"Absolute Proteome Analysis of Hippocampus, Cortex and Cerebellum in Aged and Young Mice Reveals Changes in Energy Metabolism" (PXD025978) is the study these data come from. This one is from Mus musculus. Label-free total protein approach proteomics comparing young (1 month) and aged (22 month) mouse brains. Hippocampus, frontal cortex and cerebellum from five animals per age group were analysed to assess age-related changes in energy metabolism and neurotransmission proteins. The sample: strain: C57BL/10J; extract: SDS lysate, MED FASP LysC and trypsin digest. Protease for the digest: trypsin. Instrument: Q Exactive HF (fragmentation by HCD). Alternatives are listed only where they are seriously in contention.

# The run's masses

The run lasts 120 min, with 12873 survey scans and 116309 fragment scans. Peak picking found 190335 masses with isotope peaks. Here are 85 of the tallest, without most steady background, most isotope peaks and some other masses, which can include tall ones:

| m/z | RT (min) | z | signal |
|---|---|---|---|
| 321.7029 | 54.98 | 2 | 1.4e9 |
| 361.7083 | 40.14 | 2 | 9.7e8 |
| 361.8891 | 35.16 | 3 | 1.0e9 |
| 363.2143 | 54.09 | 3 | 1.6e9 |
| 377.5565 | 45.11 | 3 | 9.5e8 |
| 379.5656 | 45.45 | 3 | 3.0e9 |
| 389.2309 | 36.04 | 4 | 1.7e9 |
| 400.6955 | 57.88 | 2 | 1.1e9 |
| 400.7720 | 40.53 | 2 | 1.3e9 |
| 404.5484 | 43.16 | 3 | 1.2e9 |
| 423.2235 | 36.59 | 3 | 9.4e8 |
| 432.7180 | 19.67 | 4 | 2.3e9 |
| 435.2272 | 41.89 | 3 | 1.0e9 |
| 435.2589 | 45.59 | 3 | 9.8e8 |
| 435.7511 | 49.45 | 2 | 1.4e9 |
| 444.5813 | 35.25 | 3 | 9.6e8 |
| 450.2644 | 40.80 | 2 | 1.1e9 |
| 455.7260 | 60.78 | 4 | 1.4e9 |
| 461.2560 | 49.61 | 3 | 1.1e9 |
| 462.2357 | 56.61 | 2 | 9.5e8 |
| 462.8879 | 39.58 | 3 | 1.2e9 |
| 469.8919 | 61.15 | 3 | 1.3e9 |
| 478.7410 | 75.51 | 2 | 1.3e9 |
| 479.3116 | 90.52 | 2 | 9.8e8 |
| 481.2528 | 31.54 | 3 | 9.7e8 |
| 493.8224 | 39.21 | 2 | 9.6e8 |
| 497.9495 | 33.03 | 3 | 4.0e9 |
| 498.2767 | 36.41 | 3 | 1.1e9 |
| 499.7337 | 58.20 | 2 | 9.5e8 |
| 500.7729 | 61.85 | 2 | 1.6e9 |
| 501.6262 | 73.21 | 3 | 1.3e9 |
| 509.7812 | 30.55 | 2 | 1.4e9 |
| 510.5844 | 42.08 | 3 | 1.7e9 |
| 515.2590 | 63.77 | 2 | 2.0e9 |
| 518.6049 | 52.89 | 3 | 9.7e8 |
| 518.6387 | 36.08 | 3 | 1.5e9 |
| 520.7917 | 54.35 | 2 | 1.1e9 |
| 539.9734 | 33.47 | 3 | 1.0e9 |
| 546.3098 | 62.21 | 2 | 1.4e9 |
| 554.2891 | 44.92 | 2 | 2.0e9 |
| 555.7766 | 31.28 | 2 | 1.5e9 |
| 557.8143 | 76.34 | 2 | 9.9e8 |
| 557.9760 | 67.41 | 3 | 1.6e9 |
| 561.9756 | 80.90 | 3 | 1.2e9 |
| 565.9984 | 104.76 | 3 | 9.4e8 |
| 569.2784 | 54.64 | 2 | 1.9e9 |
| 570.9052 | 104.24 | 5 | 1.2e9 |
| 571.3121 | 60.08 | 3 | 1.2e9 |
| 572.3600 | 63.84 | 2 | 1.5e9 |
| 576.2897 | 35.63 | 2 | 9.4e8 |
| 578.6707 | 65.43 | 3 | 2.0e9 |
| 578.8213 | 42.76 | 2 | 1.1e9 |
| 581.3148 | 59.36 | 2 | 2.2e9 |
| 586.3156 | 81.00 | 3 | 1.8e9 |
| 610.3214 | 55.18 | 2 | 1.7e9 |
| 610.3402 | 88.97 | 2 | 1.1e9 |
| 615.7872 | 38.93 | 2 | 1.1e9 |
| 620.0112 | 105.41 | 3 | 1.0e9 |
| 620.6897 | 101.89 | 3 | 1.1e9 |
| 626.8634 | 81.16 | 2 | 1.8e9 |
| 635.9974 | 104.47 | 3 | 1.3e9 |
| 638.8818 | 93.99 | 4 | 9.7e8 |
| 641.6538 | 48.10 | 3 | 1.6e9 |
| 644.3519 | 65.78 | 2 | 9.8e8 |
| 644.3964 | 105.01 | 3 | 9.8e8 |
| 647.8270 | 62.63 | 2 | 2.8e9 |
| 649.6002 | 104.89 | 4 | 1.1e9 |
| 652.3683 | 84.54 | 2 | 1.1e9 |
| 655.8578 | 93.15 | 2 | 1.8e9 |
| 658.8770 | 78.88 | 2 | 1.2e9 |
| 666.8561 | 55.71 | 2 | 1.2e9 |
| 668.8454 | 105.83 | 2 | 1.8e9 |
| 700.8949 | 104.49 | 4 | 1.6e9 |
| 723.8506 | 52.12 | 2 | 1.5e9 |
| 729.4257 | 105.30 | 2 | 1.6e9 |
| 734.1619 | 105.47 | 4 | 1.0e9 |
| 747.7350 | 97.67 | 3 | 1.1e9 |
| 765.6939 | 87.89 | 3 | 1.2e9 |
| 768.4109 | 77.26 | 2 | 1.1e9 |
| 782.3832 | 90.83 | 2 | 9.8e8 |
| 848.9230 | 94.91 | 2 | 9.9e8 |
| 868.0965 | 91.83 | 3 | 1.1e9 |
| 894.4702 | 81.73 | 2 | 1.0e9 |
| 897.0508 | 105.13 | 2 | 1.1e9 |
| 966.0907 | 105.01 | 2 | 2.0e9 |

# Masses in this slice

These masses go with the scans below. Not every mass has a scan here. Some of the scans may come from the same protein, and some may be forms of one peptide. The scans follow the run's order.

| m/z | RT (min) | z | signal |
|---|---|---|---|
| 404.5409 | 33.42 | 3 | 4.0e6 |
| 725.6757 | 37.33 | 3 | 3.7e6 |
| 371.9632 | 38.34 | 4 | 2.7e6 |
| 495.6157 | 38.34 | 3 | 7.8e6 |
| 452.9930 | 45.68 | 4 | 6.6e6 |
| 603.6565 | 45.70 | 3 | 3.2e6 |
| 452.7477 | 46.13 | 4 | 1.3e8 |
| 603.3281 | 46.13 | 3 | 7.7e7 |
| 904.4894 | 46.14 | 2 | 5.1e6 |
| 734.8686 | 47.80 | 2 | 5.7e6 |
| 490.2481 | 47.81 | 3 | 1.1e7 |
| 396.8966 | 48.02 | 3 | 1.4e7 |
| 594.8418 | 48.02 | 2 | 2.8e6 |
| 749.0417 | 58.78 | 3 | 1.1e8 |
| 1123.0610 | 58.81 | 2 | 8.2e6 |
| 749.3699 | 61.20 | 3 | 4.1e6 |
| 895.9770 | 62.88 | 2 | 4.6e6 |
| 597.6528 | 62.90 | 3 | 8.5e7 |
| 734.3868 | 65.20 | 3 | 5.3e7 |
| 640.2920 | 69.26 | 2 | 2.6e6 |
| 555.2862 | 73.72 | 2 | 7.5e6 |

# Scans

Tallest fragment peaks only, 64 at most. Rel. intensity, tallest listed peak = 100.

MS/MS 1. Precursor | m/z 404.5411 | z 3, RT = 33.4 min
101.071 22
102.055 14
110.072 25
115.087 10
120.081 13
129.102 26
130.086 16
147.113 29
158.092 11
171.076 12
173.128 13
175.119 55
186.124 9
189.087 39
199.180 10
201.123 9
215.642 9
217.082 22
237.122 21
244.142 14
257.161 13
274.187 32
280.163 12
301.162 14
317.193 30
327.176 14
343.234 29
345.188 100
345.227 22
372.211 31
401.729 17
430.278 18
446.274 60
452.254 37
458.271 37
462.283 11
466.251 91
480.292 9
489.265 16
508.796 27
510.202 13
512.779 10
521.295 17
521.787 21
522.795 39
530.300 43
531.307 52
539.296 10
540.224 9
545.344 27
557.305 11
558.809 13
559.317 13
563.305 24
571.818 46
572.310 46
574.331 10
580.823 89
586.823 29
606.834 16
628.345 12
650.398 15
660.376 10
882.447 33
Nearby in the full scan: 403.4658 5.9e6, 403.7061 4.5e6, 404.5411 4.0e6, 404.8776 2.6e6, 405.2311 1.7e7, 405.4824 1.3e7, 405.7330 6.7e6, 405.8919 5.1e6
Candidate: ISECEAVHPVK [90%]
Peaks accounted for: y8 (882.447) | y1 (147.113) | y3 (343.234) | y1-H2O (129.102) | immonium H (110.072) | y1-NH3 (130.086) | y6 (650.398) | immonium E (102.055) | a2 (173.128) | y4-H2O (462.283) | y4 (480.292) | b2 (201.123)
Likely also present: RSTITSREIQTAVR (4+), giving y1 (175.119) | b2 (244.142) | y2 (274.187) | b3 (345.188) | y3 (345.227) | y4 (446.274) | b4 (458.271) | b5 (559.317) | y5 (574.331)

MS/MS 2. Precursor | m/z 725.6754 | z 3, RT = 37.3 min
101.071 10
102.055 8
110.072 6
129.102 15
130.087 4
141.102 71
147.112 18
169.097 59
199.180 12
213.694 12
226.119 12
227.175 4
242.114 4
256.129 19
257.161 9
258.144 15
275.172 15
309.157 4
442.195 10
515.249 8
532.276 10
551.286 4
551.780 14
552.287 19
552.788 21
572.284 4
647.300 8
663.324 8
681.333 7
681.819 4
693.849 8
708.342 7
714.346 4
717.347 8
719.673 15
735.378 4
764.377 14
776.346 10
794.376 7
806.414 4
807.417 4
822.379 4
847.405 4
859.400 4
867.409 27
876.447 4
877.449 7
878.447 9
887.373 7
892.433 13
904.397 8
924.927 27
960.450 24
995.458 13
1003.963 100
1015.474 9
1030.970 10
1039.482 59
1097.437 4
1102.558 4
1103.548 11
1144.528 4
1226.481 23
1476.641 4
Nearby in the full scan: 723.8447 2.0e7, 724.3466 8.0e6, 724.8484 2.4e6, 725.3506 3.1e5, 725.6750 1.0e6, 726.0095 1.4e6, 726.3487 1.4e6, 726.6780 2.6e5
Candidate: PASADFQRAAQQQEDQEQK [99%]
Peaks accounted for: y17^2 (1003.963) | a2 (141.102) | y18^2 (1039.482) | b2 (169.097) | y15^2 (924.927) | y14^2 (867.409) | y16^2 (960.450) | b3 (256.129) | y1 (147.112) | y2-NH3 (258.144) | y1-H2O (129.102) | prec-H2O^3 (719.673) | y2 (275.172) | y17-NH3^2 (995.458) | y4 (532.276) | b5 (442.195) | y18-NH3^2 (1030.970) | immonium Q (101.071) | y6 (776.346) | y2-H2O (257.161) | y7 (904.397) | immonium E (102.055) | y5 (647.300) | y4-NH3 (515.249) | y7-NH3 (887.373) | b4-H2O (309.157) | y1-NH3 (130.087) | b15^2 (822.379) | b11^2 (572.284)

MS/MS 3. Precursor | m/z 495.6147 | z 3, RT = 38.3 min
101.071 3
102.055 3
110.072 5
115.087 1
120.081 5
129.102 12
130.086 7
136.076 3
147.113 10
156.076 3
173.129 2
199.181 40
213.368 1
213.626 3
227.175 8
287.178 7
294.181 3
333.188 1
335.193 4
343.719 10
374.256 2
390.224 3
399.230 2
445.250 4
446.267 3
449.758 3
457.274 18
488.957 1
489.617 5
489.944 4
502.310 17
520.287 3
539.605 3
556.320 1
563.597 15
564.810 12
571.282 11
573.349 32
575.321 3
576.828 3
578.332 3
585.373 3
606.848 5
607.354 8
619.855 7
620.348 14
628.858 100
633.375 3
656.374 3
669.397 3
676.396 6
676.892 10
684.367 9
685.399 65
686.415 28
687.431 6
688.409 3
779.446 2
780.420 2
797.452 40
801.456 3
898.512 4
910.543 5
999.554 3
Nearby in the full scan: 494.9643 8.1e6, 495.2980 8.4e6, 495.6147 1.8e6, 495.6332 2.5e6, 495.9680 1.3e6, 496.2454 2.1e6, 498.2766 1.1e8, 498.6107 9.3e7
Candidate: DRIQRQLEITGR [99%]
Peaks accounted for: y11^2 (685.399) | b6 (797.452) | y11^3 (457.274) | y11-NH3^2 (676.892) | y10^2 (607.354) | y11-H2O^2 (676.396) | prec-H2O^3 (489.617) | prec-NH3^3 (489.944) | b5^2 (335.193) | y5 (575.321) | b8^2 (520.287) | immonium Q (101.071) | y6 (688.409) | immonium E (102.055) | b6-H2O^2 (390.224) | b9^2 (576.828) | y4 (446.267) | b6-NH3 (780.420) | b6^2 (399.230) | y3 (333.188)

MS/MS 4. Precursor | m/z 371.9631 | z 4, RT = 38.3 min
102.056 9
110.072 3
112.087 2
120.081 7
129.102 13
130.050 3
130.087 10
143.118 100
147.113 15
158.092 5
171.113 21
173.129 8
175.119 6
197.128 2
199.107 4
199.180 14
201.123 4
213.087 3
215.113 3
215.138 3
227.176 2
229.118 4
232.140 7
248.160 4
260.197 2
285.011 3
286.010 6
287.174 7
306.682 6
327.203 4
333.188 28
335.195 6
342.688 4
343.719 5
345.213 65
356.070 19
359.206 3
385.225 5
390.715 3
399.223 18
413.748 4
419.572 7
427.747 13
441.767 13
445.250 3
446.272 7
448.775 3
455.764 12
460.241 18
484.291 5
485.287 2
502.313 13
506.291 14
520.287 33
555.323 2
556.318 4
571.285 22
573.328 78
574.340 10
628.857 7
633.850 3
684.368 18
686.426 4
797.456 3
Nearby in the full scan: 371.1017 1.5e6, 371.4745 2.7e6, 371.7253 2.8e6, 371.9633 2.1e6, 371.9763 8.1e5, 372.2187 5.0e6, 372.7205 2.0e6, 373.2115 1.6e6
Same neutral mass as scan 3, in a different charge state and at about the same time. Recurring here: that scan's b5^2, b6^2, b8^2, y3 and y4.
Candidate: DRIQRQLEITGR [98%]
Peaks accounted for: b8^2 (520.287) | y3 (333.188) | b6^2 (399.223) | b7^2 (455.764) | immonium E (102.056) | y2 (232.140) | y4 (446.272) | b5^2 (335.195) | y1 (175.119) | y1-NH3 (158.092) | y2-NH3 (215.113) | immonium R-NH3 (112.087)

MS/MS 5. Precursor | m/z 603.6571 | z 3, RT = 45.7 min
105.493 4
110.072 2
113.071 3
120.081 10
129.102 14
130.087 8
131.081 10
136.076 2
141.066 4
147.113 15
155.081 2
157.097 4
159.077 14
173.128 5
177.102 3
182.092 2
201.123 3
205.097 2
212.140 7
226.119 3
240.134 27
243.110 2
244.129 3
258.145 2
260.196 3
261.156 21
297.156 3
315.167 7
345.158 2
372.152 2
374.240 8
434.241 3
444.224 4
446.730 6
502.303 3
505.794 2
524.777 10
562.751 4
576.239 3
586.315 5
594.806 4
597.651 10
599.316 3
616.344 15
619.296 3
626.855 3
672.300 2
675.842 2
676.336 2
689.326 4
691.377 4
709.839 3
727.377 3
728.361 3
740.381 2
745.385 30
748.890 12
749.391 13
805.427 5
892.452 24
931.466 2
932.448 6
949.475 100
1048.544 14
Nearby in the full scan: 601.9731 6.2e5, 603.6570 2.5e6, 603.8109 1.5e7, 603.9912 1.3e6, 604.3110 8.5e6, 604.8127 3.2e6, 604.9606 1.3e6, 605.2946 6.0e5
Candidate: QALN(+0.98)EIETRHNEIIK [90%]
Peaks accounted for: y1 (147.113) | y1-H2O (129.102) | y12^2+i (749.391) | y12^2 (748.890) | prec-H2O^3 (597.651) | y1-NH3 (130.087) | y13^2 (805.427) | y11^2 (691.377) | y10^2 (626.855) | b12-H2O^2 (709.839) | y2 (260.196) | immonium H (110.072) | y8^2 (505.794) | b2-H2O (182.092) | y12-NH3^2 (740.381)

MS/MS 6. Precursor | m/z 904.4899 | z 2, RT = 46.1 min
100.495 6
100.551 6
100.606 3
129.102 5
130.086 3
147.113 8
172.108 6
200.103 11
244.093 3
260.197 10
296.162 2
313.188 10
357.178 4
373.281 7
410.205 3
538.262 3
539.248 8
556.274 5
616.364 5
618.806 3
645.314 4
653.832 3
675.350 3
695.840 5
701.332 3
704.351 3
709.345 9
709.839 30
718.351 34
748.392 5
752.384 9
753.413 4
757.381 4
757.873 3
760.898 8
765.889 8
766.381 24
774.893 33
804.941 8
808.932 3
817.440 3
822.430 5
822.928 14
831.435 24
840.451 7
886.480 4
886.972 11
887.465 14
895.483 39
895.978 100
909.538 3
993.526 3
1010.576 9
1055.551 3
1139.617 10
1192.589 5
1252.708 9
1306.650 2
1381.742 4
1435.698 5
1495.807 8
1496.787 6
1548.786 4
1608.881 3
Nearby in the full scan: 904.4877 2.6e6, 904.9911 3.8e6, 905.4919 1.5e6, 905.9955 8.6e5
Relative to scan 5, this peptide measures about 0.98 Da lighter. The peaks in common include that scan's y1 and y2. Shifted by that mass, divided by the ion's charge: scan 5's y12^2 to 748.392, y13^2 to 804.941.
Candidate: QALNEIETRHNEIIK [99%]
Peaks accounted for: prec-NH3^2 (895.978) | prec-H2O^2 (895.483) | b12^2 (718.351) | b13^2 (774.893) | b12-NH3^2 (709.839) | b14^2 (831.435) | b13-NH3^2 (766.381) | b14-NH3^2 (822.928) | b2 (200.103) | y2 (260.197) | y9 (1139.617) | b3 (313.188) | b12-H2O^2 (709.345) | y8 (1010.576) | y10 (1252.708) | y1 (147.113) | b13-H2O^2 (765.889) | b5-NH3 (539.248) | y13^2 (804.941) | y14^2 (840.451) | y3 (373.281) | a2 (172.108) | b12 (1435.698) | y1-H2O (129.102) | b14-H2O^2 (822.430) | y5 (616.364) | y12^2 (748.392) | b5 (556.274) | y11 (1381.742) | int LNE (357.178) | b11-NH3^2 (645.314) | b13 (1548.786) | b9 (1055.551) | b5-H2O (538.262) | y13 (1608.881) | y1-NH3 (130.086) | y7 (909.538) | b4-NH3 (410.205) | int NE (244.093) | b11^2 (653.832) | b3-NH3 (296.162) | b11 (1306.650)

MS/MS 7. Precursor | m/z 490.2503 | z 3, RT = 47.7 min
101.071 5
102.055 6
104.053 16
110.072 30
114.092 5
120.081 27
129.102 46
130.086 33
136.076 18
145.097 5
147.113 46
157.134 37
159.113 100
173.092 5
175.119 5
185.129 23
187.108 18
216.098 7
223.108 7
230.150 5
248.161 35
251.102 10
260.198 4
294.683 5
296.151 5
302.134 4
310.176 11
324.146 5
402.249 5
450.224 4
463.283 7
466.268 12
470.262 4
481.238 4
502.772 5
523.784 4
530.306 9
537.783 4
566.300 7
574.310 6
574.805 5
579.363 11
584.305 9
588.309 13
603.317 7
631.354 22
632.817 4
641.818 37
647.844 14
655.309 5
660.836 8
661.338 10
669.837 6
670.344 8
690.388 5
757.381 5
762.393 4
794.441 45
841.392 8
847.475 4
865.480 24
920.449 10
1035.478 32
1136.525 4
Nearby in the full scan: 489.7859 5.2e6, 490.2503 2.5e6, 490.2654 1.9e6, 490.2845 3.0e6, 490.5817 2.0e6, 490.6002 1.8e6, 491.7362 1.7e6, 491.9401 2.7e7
Candidate: SVDYVERAVSDTK [99%]
Peaks accounted for: a2 (159.113) | y1 (147.113) | y1-H2O (129.102) | y11^2 (641.818) | y2 (248.161) | y1-NH3 (130.086) | b2 (187.108) | immonium Y (136.076) | b8 (920.449) | y10^2 (584.305) | immonium E (102.055) | y2-H2O (230.150) | y9^2 (502.772) | y3-H2O^2 (173.092) | y4 (450.224) | y11-H2O^2 (632.817) | b3 (302.134)

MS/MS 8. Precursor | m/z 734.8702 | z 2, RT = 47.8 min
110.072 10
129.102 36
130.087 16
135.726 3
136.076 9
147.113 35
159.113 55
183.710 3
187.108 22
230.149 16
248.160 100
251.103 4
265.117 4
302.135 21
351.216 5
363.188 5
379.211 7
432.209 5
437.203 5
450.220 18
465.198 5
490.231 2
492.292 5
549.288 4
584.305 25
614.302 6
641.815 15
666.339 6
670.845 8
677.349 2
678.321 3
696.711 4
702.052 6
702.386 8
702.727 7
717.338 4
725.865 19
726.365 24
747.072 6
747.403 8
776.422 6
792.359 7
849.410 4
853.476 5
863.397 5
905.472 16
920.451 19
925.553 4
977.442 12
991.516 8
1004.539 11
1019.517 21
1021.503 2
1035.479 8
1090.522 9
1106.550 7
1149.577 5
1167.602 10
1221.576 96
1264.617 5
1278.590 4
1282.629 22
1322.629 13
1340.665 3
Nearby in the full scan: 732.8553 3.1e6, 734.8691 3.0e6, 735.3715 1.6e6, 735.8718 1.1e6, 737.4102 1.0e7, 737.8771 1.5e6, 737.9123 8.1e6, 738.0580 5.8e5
The same neutral mass as scan 7, in a different charge state and at about the same time. Recurring here: scan 7's b2, b3, b8, y1, y2, y4, y10^2 and y11^2.
Candidate: SVDYVERAVSDTK [99%]
Peaks accounted for: y2 (248.160) | b11 (1221.576) | a2 (159.113) | y1-H2O (129.102) | y1 (147.113) | y10^2 (584.305) | prec-H2O^2+i (726.365) | y11 (1282.629) | b2 (187.108) | b9 (1019.517) | b3 (302.135) | prec-H2O^2 (725.865) | b8 (920.451) | y4 (450.220) | y2-H2O (230.149) | y1-NH3 (130.087) | y8 (905.472) | y11^2 (641.815) | b12 (1322.629) | y9 (1004.539) | y10 (1167.602) | immonium Y (136.076) | a9 (991.516) | b10 (1106.550) | y7 (776.422) | b4 (465.198) | y3 (363.188) | a4 (437.203) | y11-H2O (1264.617) | y4-H2O (432.209) | y5 (549.288) | b7 (849.410)

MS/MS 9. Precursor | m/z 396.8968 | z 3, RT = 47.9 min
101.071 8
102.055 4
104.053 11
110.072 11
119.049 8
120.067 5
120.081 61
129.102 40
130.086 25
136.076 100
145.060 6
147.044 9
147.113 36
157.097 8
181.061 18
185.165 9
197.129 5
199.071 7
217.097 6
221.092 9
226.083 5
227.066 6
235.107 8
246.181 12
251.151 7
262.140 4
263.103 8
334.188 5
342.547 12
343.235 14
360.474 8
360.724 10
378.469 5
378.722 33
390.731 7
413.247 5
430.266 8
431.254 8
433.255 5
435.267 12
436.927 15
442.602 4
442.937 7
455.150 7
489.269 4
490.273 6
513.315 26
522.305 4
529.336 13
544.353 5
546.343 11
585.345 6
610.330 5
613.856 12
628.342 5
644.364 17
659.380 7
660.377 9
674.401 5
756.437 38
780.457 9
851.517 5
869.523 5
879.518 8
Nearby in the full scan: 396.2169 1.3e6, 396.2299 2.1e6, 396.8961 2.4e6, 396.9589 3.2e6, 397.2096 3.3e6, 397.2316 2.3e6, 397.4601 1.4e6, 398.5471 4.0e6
Candidate: YGVLPDRGIAK [99%]
Peaks accounted for: immonium Y (136.076) | y1-H2O (129.102) | y7 (756.437) | y1 (147.113) | y7^2 (378.722) | y10^2 (513.315) | y1-NH3 (130.086) | y8^2 (435.267) | b2 (221.092) | y6 (659.380) | y8 (869.523) | int PDRGIA (610.330) | y8-H2O (851.517) | y5 (544.353)

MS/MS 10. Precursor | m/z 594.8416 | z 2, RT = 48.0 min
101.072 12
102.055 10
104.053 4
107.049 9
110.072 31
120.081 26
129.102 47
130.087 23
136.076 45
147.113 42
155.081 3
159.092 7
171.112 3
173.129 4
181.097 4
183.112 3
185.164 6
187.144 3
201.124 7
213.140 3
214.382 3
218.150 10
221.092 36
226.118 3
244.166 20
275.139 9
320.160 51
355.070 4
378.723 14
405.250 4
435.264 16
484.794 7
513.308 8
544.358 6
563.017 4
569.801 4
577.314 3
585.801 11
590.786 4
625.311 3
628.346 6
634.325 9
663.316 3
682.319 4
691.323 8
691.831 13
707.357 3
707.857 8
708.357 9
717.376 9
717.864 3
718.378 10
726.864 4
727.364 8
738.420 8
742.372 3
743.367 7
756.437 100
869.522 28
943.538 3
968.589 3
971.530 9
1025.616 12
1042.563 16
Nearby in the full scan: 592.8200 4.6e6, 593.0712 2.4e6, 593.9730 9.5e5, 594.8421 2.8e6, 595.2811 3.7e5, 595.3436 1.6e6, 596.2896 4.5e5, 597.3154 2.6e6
Same neutral mass as scan 9, in a different charge state and at about the same time. The peaks in common include that scan's b2, y1, y5, y7, y7^2, y8, y8^2 and y10^2.
Candidate: YGVLPDRGIAK [99%]
Peaks accounted for: y7 (756.437) | b3 (320.160) | y1-H2O (129.102) | immonium Y (136.076) | y1 (147.113) | b2 (221.092) | y8 (869.522) | y1-NH3 (130.087) | y8^2 (435.264) | b10 (1042.563) | y7^2 (378.723) | y10 (1025.616) | y2 (218.150) | b9 (971.530) | y10^2 (513.308) | y7-H2O (738.420) | y9^2 (484.794) | y2-NH3 (201.124) | y5 (544.358) | y9 (968.589) | a9 (943.538) | int GI (171.112)

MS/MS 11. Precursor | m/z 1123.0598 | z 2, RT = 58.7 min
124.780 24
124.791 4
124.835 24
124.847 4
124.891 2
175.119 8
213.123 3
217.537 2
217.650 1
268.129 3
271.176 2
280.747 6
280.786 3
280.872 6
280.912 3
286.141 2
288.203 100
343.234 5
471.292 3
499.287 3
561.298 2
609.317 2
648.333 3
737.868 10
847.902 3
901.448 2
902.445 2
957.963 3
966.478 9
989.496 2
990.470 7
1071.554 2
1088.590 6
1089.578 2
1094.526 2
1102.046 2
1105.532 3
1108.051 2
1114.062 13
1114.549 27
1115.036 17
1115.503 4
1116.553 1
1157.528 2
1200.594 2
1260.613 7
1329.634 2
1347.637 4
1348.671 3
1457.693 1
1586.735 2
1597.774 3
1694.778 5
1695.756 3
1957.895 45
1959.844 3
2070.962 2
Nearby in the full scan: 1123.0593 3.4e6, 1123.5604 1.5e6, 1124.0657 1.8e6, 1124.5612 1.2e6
Candidate: AIEQSIEQEEGLNRSSADLR [90%]
Peaks accounted for: y2 (288.203) | b18 (1957.895) | prec-NH3^2 (1114.549) | prec-H2O^2 (1114.062) | y13^2 (737.868) | y17^2 (966.478) | y1 (175.119) | y10 (1088.590) | y17-NH3^2 (957.963) | y6 (648.333) | b14 (1597.774) | y14-NH3 (1586.735) | y12-NH3 (1329.634) | y16^2 (902.445) | y8-NH3 (901.448) | y11^2 (609.317) | y11-NH3 (1200.594) | y10-NH3 (1071.554) | y5 (561.298) | y2-NH3 (271.176) | b10 (1157.528) | b19 (2070.962) | y13-NH3 (1457.693)

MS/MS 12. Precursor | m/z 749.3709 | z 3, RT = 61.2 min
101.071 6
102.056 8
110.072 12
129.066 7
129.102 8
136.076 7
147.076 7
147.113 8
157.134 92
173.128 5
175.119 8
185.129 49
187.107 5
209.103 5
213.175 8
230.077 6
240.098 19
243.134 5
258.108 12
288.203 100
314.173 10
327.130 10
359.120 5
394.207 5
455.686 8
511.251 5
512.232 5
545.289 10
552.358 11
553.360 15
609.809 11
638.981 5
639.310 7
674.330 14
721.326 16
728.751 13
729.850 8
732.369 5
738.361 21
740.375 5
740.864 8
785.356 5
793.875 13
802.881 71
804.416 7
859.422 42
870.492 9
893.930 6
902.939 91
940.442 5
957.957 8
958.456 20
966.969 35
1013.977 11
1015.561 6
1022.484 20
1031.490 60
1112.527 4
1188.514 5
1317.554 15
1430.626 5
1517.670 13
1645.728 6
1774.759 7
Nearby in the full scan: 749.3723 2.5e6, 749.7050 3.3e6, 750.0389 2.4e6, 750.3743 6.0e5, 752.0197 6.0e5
Relative to scan 11, the neutral mass is about 0.99 Da heavier. Recurring here: scan 11's y1 and y2. Moved by the same mass, divided by the ion's charge: that scan's y11^2 to 609.809, y13^2 to 738.361, y16^2 to 902.939, y17^2 to 966.969.
Candidate: AIEQSIEQEEGLN(+0.98)RSSADLR [85%]; none of these [15%]
Peaks accounted for: y2 (288.203) | a2 (157.134) | y16^2 (902.939) | y14^2 (802.881) | y18^2 (1031.490) | b2 (185.129) | y15^2 (859.422) | y17^2 (966.969) | y13^2 (738.361) | y17-NH3^2 (958.456) | y18-H2O^2 (1022.484) | int EQ-H2O (240.098) | y12^2 (674.330) | y14-H2O^2 (793.875) | int EQ (258.108) | y11^2 (609.809) | b3 (314.173) | y10^2 (545.289) | y1 (175.119) | immonium E (102.056) | y13-NH3^2 (729.850) | y17-H2O^2 (957.957) | y16-H2O^2 (893.930) | immonium Q (101.071) | y7-NH3^2 (394.207) | b5-H2O (511.251) | b5-NH3 (512.232) | int IE (243.134)

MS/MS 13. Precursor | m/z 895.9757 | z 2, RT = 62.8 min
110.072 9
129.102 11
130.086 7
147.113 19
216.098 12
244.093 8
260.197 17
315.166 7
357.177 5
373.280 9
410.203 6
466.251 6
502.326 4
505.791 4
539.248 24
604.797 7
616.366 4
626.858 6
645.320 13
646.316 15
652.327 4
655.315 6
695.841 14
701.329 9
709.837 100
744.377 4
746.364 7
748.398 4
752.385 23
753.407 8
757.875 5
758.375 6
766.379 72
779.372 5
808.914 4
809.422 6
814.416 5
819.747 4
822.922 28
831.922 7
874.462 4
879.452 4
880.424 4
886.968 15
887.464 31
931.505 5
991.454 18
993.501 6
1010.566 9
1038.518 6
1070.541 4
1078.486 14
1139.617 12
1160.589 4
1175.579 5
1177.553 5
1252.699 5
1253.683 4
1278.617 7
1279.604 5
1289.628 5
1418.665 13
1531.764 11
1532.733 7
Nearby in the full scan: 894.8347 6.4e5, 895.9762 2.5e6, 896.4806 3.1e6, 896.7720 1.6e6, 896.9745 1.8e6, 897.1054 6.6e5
Compared with scan 6, this peptide measures about 17.03 Da lighter. Shared peaks include that scan's y1, y2, y3, y5, y8, y9, y10 and y12^2. Moved by the same mass, divided by the ion's charge: scan 6's b5 to 539.248, b9 to 1038.518, b11 to 1289.628, b11^2 to 645.320, b12 to 1418.665.
Candidate: (-17.03)-QALNEIETRHNEIIK [99%]
Peaks accounted for: b12^2 (709.837) | b13^2 (766.379) | prec-NH3^2 (887.464) | b14^2 (822.922) | b5 (539.248) | y1 (147.113) | y2 (260.197) | prec-H2O^2 (886.968) | b11^2 (645.320) | b12 (1418.665) | y9 (1139.617) | y1-H2O (129.102) | b13 (1531.764) | immonium H (110.072) | y8 (1010.566) | y3 (373.280) | b12-NH3^2 (701.329) | int NE (244.093) | y1-NH3 (130.086) | b4 (410.203) | y10^2 (626.858) | b13-NH3^2+i (758.375) | b9 (1038.518) | b13-NH3^2 (757.875) | int LNE (357.177) | y10 (1252.699) | b14-NH3^2 (814.416) | b10 (1175.579) | b11 (1289.628) | y4 (502.326) | y5 (616.366) | b6 (652.327) | y12^2 (748.398) | y8^2 (505.791)
Likely also present: TNHIGHTGYLNTVTVSPDGSLCASGGK (3+), giving b2 (216.098) | y9 (779.372) | y11 (991.454) | y12 (1078.486) | y13 (1177.553)

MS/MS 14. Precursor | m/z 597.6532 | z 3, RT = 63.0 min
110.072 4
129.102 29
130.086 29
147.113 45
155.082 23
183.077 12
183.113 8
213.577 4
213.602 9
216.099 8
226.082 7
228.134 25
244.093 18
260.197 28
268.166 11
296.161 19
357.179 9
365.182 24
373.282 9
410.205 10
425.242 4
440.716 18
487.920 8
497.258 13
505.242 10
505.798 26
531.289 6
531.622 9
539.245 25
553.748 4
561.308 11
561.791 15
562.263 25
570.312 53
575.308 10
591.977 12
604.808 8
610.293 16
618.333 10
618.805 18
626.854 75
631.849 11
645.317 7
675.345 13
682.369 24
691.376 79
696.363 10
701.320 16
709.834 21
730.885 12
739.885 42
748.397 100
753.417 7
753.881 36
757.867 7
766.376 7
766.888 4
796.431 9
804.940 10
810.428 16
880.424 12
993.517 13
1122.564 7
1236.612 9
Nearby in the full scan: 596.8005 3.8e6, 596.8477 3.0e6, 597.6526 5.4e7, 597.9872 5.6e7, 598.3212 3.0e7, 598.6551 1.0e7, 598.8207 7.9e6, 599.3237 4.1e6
The same neutral mass as scan 13, in a different charge state and at about the same time. Shared peaks include that scan's b12^2, b13^2, y1, y2, y3, y8^2, y10^2 and y12^2.
Candidate: (-17.03)-QALNEIETRHNEIIK [99%]
Peaks accounted for: y12^2 (748.397) | y11^2 (691.376) | y10^2 (626.854) | y9^2 (570.312) | y1 (147.113) | y12-NH3^2 (739.885) | y1-NH3 (130.086) | y1-H2O (129.102) | y2 (260.197) | y8^2 (505.798) | int LN (228.134) | b5 (539.245) | y11-H2O^2 (682.369) | a2 (155.082) | b12^2 (709.834) | b3 (296.161) | int NE (244.093) | b12-NH3^2 (701.320) | b2 (183.077) | prec-NH3^3 (591.977) | a3 (268.166) | y9-H2O^2 (561.308) | y10-NH3^2 (618.333) | b4 (410.205) | y13^2 (804.940) | int LNE (357.179) | y13-NH3^2 (796.431) | y3 (373.282) | int NE-CO (216.099) | int NE-H2O (226.082) | y6 (753.417) | b13^2 (766.376) | b13-NH3^2 (757.867) | b11^2 (645.317) | immonium H (110.072)

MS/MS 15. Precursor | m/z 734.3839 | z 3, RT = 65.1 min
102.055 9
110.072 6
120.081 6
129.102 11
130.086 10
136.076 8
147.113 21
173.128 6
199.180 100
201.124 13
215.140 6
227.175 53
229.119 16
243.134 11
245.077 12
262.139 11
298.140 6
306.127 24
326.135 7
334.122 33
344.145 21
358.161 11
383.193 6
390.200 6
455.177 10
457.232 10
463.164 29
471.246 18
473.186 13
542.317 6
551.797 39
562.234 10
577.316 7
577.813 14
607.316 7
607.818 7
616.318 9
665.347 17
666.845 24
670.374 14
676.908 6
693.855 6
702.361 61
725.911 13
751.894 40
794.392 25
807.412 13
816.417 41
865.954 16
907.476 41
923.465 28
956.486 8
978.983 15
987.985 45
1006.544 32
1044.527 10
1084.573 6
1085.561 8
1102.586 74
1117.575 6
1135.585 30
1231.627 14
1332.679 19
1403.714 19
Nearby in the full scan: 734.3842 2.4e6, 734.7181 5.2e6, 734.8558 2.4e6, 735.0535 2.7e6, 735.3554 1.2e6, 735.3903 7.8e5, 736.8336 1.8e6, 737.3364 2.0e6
Candidate: LLEDVEVATEPTGSRTIQDK [99%]
Peaks accounted for: a2 (199.180) | y10 (1102.586) | y13^2 (702.361) | b2 (227.175) | y18^2 (987.985) | y15^2 (816.417) | y14^2 (751.894) | y10^2 (551.797) | y17^2 (923.465) | y12^2 (666.845) | int EDV (344.145) | y1 (147.113) | y13 (1403.714) | y12 (1332.679) | b4 (471.246) | int VE (229.119) | y16^2 (865.954) | y18-H2O^2 (978.983) | y11 (1231.627) | y15-H2O^2 (807.412) | int EDVE (473.186) | int VE-CO (201.124) | int ED (245.077) | y1-H2O (129.102) | int LE (243.134) | int LED (358.161) | y2 (262.139) | int LEDV (457.232) | y1-NH3 (130.086) | y19^2 (1044.527) | y11^2 (616.318) | immonium E (102.055) | y10-NH3 (1085.561) | y11-H2O^2+i (607.818) | y11-H2O^2 (607.316) | int EDV-H2O (326.135) | y3 (390.200) | int TI (215.140) | y10-H2O (1084.573)
Likely also present: M(+15.99)WEVLESTTQTK (2+), giving b2 (334.122) | b3 (463.164) | b4 (562.234) | y6 (665.347) | y7 (794.392) | y8 (907.476) | y9 (1006.544) | y10 (1135.585)

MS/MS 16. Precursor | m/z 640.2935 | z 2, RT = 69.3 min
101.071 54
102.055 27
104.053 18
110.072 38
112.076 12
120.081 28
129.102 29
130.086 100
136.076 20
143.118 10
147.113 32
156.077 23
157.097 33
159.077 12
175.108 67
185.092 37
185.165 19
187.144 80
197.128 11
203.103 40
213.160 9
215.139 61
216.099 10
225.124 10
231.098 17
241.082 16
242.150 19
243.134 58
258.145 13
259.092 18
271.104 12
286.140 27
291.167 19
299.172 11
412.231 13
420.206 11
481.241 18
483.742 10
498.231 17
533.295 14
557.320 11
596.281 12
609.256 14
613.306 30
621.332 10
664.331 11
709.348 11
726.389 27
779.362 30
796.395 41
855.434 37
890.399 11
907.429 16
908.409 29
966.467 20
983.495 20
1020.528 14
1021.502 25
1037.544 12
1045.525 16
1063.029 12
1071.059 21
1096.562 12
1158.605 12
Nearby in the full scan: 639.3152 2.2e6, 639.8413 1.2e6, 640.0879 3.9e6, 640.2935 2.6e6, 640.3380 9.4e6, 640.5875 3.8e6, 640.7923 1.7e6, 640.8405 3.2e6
Candidate: EELEDMLESGK [99%]
Peaks accounted for: y1-NH3 (130.086) | y1 (147.113) | y7 (779.362) | y1-H2O (129.102) | y8 (908.409) | a1 (102.055) | y9 (1021.502) | y3 (291.167) | immonium M (104.053) | b2 (259.092) | a2 (231.098) | b2-H2O (241.082) | y5 (533.295) | y5-H2O^2 (258.145) | y4 (420.206) | y6 (664.331) | y8-H2O (890.399)

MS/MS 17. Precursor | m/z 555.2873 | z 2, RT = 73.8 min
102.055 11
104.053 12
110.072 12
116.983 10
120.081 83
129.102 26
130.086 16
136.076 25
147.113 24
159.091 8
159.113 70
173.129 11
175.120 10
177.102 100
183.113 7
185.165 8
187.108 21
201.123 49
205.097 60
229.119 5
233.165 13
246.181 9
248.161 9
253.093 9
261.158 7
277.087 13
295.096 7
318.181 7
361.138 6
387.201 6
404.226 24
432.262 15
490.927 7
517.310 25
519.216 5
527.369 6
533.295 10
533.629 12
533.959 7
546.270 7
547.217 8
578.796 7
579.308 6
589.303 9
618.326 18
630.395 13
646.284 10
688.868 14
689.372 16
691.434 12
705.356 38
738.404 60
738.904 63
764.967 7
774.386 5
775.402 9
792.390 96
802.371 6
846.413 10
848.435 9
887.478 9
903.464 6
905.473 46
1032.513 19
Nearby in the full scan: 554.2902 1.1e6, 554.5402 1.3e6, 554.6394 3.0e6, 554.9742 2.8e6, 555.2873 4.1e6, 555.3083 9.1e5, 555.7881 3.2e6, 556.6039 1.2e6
Candidate: GFLSSGEWVK [99%]
Peaks accounted for: a2 (177.102) | y7 (792.390) | immonium F (120.081) | b2 (205.097) | int LS (201.123) | y8 (905.473) | y6 (705.356) | y1-H2O (129.102) | y1 (147.113) | y5 (618.326) | y1-NH3 (130.086) | y3 (432.262) | int FL-CO (233.165) | immonium E (102.055) | int LS-CO (173.129) | y2 (246.181) | immonium W (159.091) | int FL (261.158) | int LS-H2O (183.113) | b3 (318.181) | int SSGE (361.138) | b4-H2O (387.201)

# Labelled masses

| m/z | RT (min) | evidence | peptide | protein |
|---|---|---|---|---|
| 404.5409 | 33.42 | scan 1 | ISECEAVHPVK | Mlycd |
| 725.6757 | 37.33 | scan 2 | PASADFQRAAQQQEDQEQK | Igbp1 |
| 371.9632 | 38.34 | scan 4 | DRIQRQLEITGR | Stx1b |
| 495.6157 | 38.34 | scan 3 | DRIQRQLEITGR | Stx1b |
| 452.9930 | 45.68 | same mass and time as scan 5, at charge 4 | QALN(+0.98)EIETRHNEIIK | Stx1b |
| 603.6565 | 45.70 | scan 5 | QALN(+0.98)EIETRHNEIIK | Stx1b |
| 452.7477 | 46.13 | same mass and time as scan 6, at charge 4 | QALNEIETRHNEIIK | Stx1b |
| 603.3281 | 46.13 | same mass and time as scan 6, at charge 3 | QALNEIETRHNEIIK | Stx1b |
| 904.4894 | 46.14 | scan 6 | QALNEIETRHNEIIK | Stx1b |
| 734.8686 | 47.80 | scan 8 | SVDYVERAVSDTK | Stx1b |
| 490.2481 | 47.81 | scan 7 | SVDYVERAVSDTK | Stx1b |
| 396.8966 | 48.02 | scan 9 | YGVLPDRGIAK | Igbp1 |
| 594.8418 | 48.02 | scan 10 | YGVLPDRGIAK | Igbp1 |
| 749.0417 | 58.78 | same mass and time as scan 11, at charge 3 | AIEQSIEQEEGLNRSSADLR | Stx1b |
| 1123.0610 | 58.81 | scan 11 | AIEQSIEQEEGLNRSSADLR | Stx1b |
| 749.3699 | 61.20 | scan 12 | AIEQSIEQEEGLN(+0.98)RSSADLR | Stx1b |
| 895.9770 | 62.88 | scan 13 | (-17.03)-QALNEIETRHNEIIK | Stx1b |
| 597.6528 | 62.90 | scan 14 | (-17.03)-QALNEIETRHNEIIK | Stx1b |
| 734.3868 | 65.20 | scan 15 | LLEDVEVATEPTGSRTIQDK | Igbp1 |
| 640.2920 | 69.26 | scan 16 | EELEDMLESGK | Stx1b |
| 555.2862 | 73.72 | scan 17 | GFLSSGEWVK | Mlycd |

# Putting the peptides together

- Scans 1 and 17: 2 peptides of Malonyl-CoA decarboxylase, mitochondrial (Mlycd, Q99J39). These scans cover residues 211-221 and 376-385 of its 492 residues.
- Scans 2, 9, 10 and 15: 3 peptides of Immunoglobulin-binding protein 1 (Igbp1, Q61249). These scans cover residues 23-42 and 278-307 of its 340 residues.
- Scans 3, 4, 5, 6, 7, 8, 11, 12, 13, 14 and 16: 5 peptides of Syntaxin-1B (Stx1b, P61264). These scans cover residues 94-113, 146-157, 162-172, 189-203 and 239-251 of its 288 residues.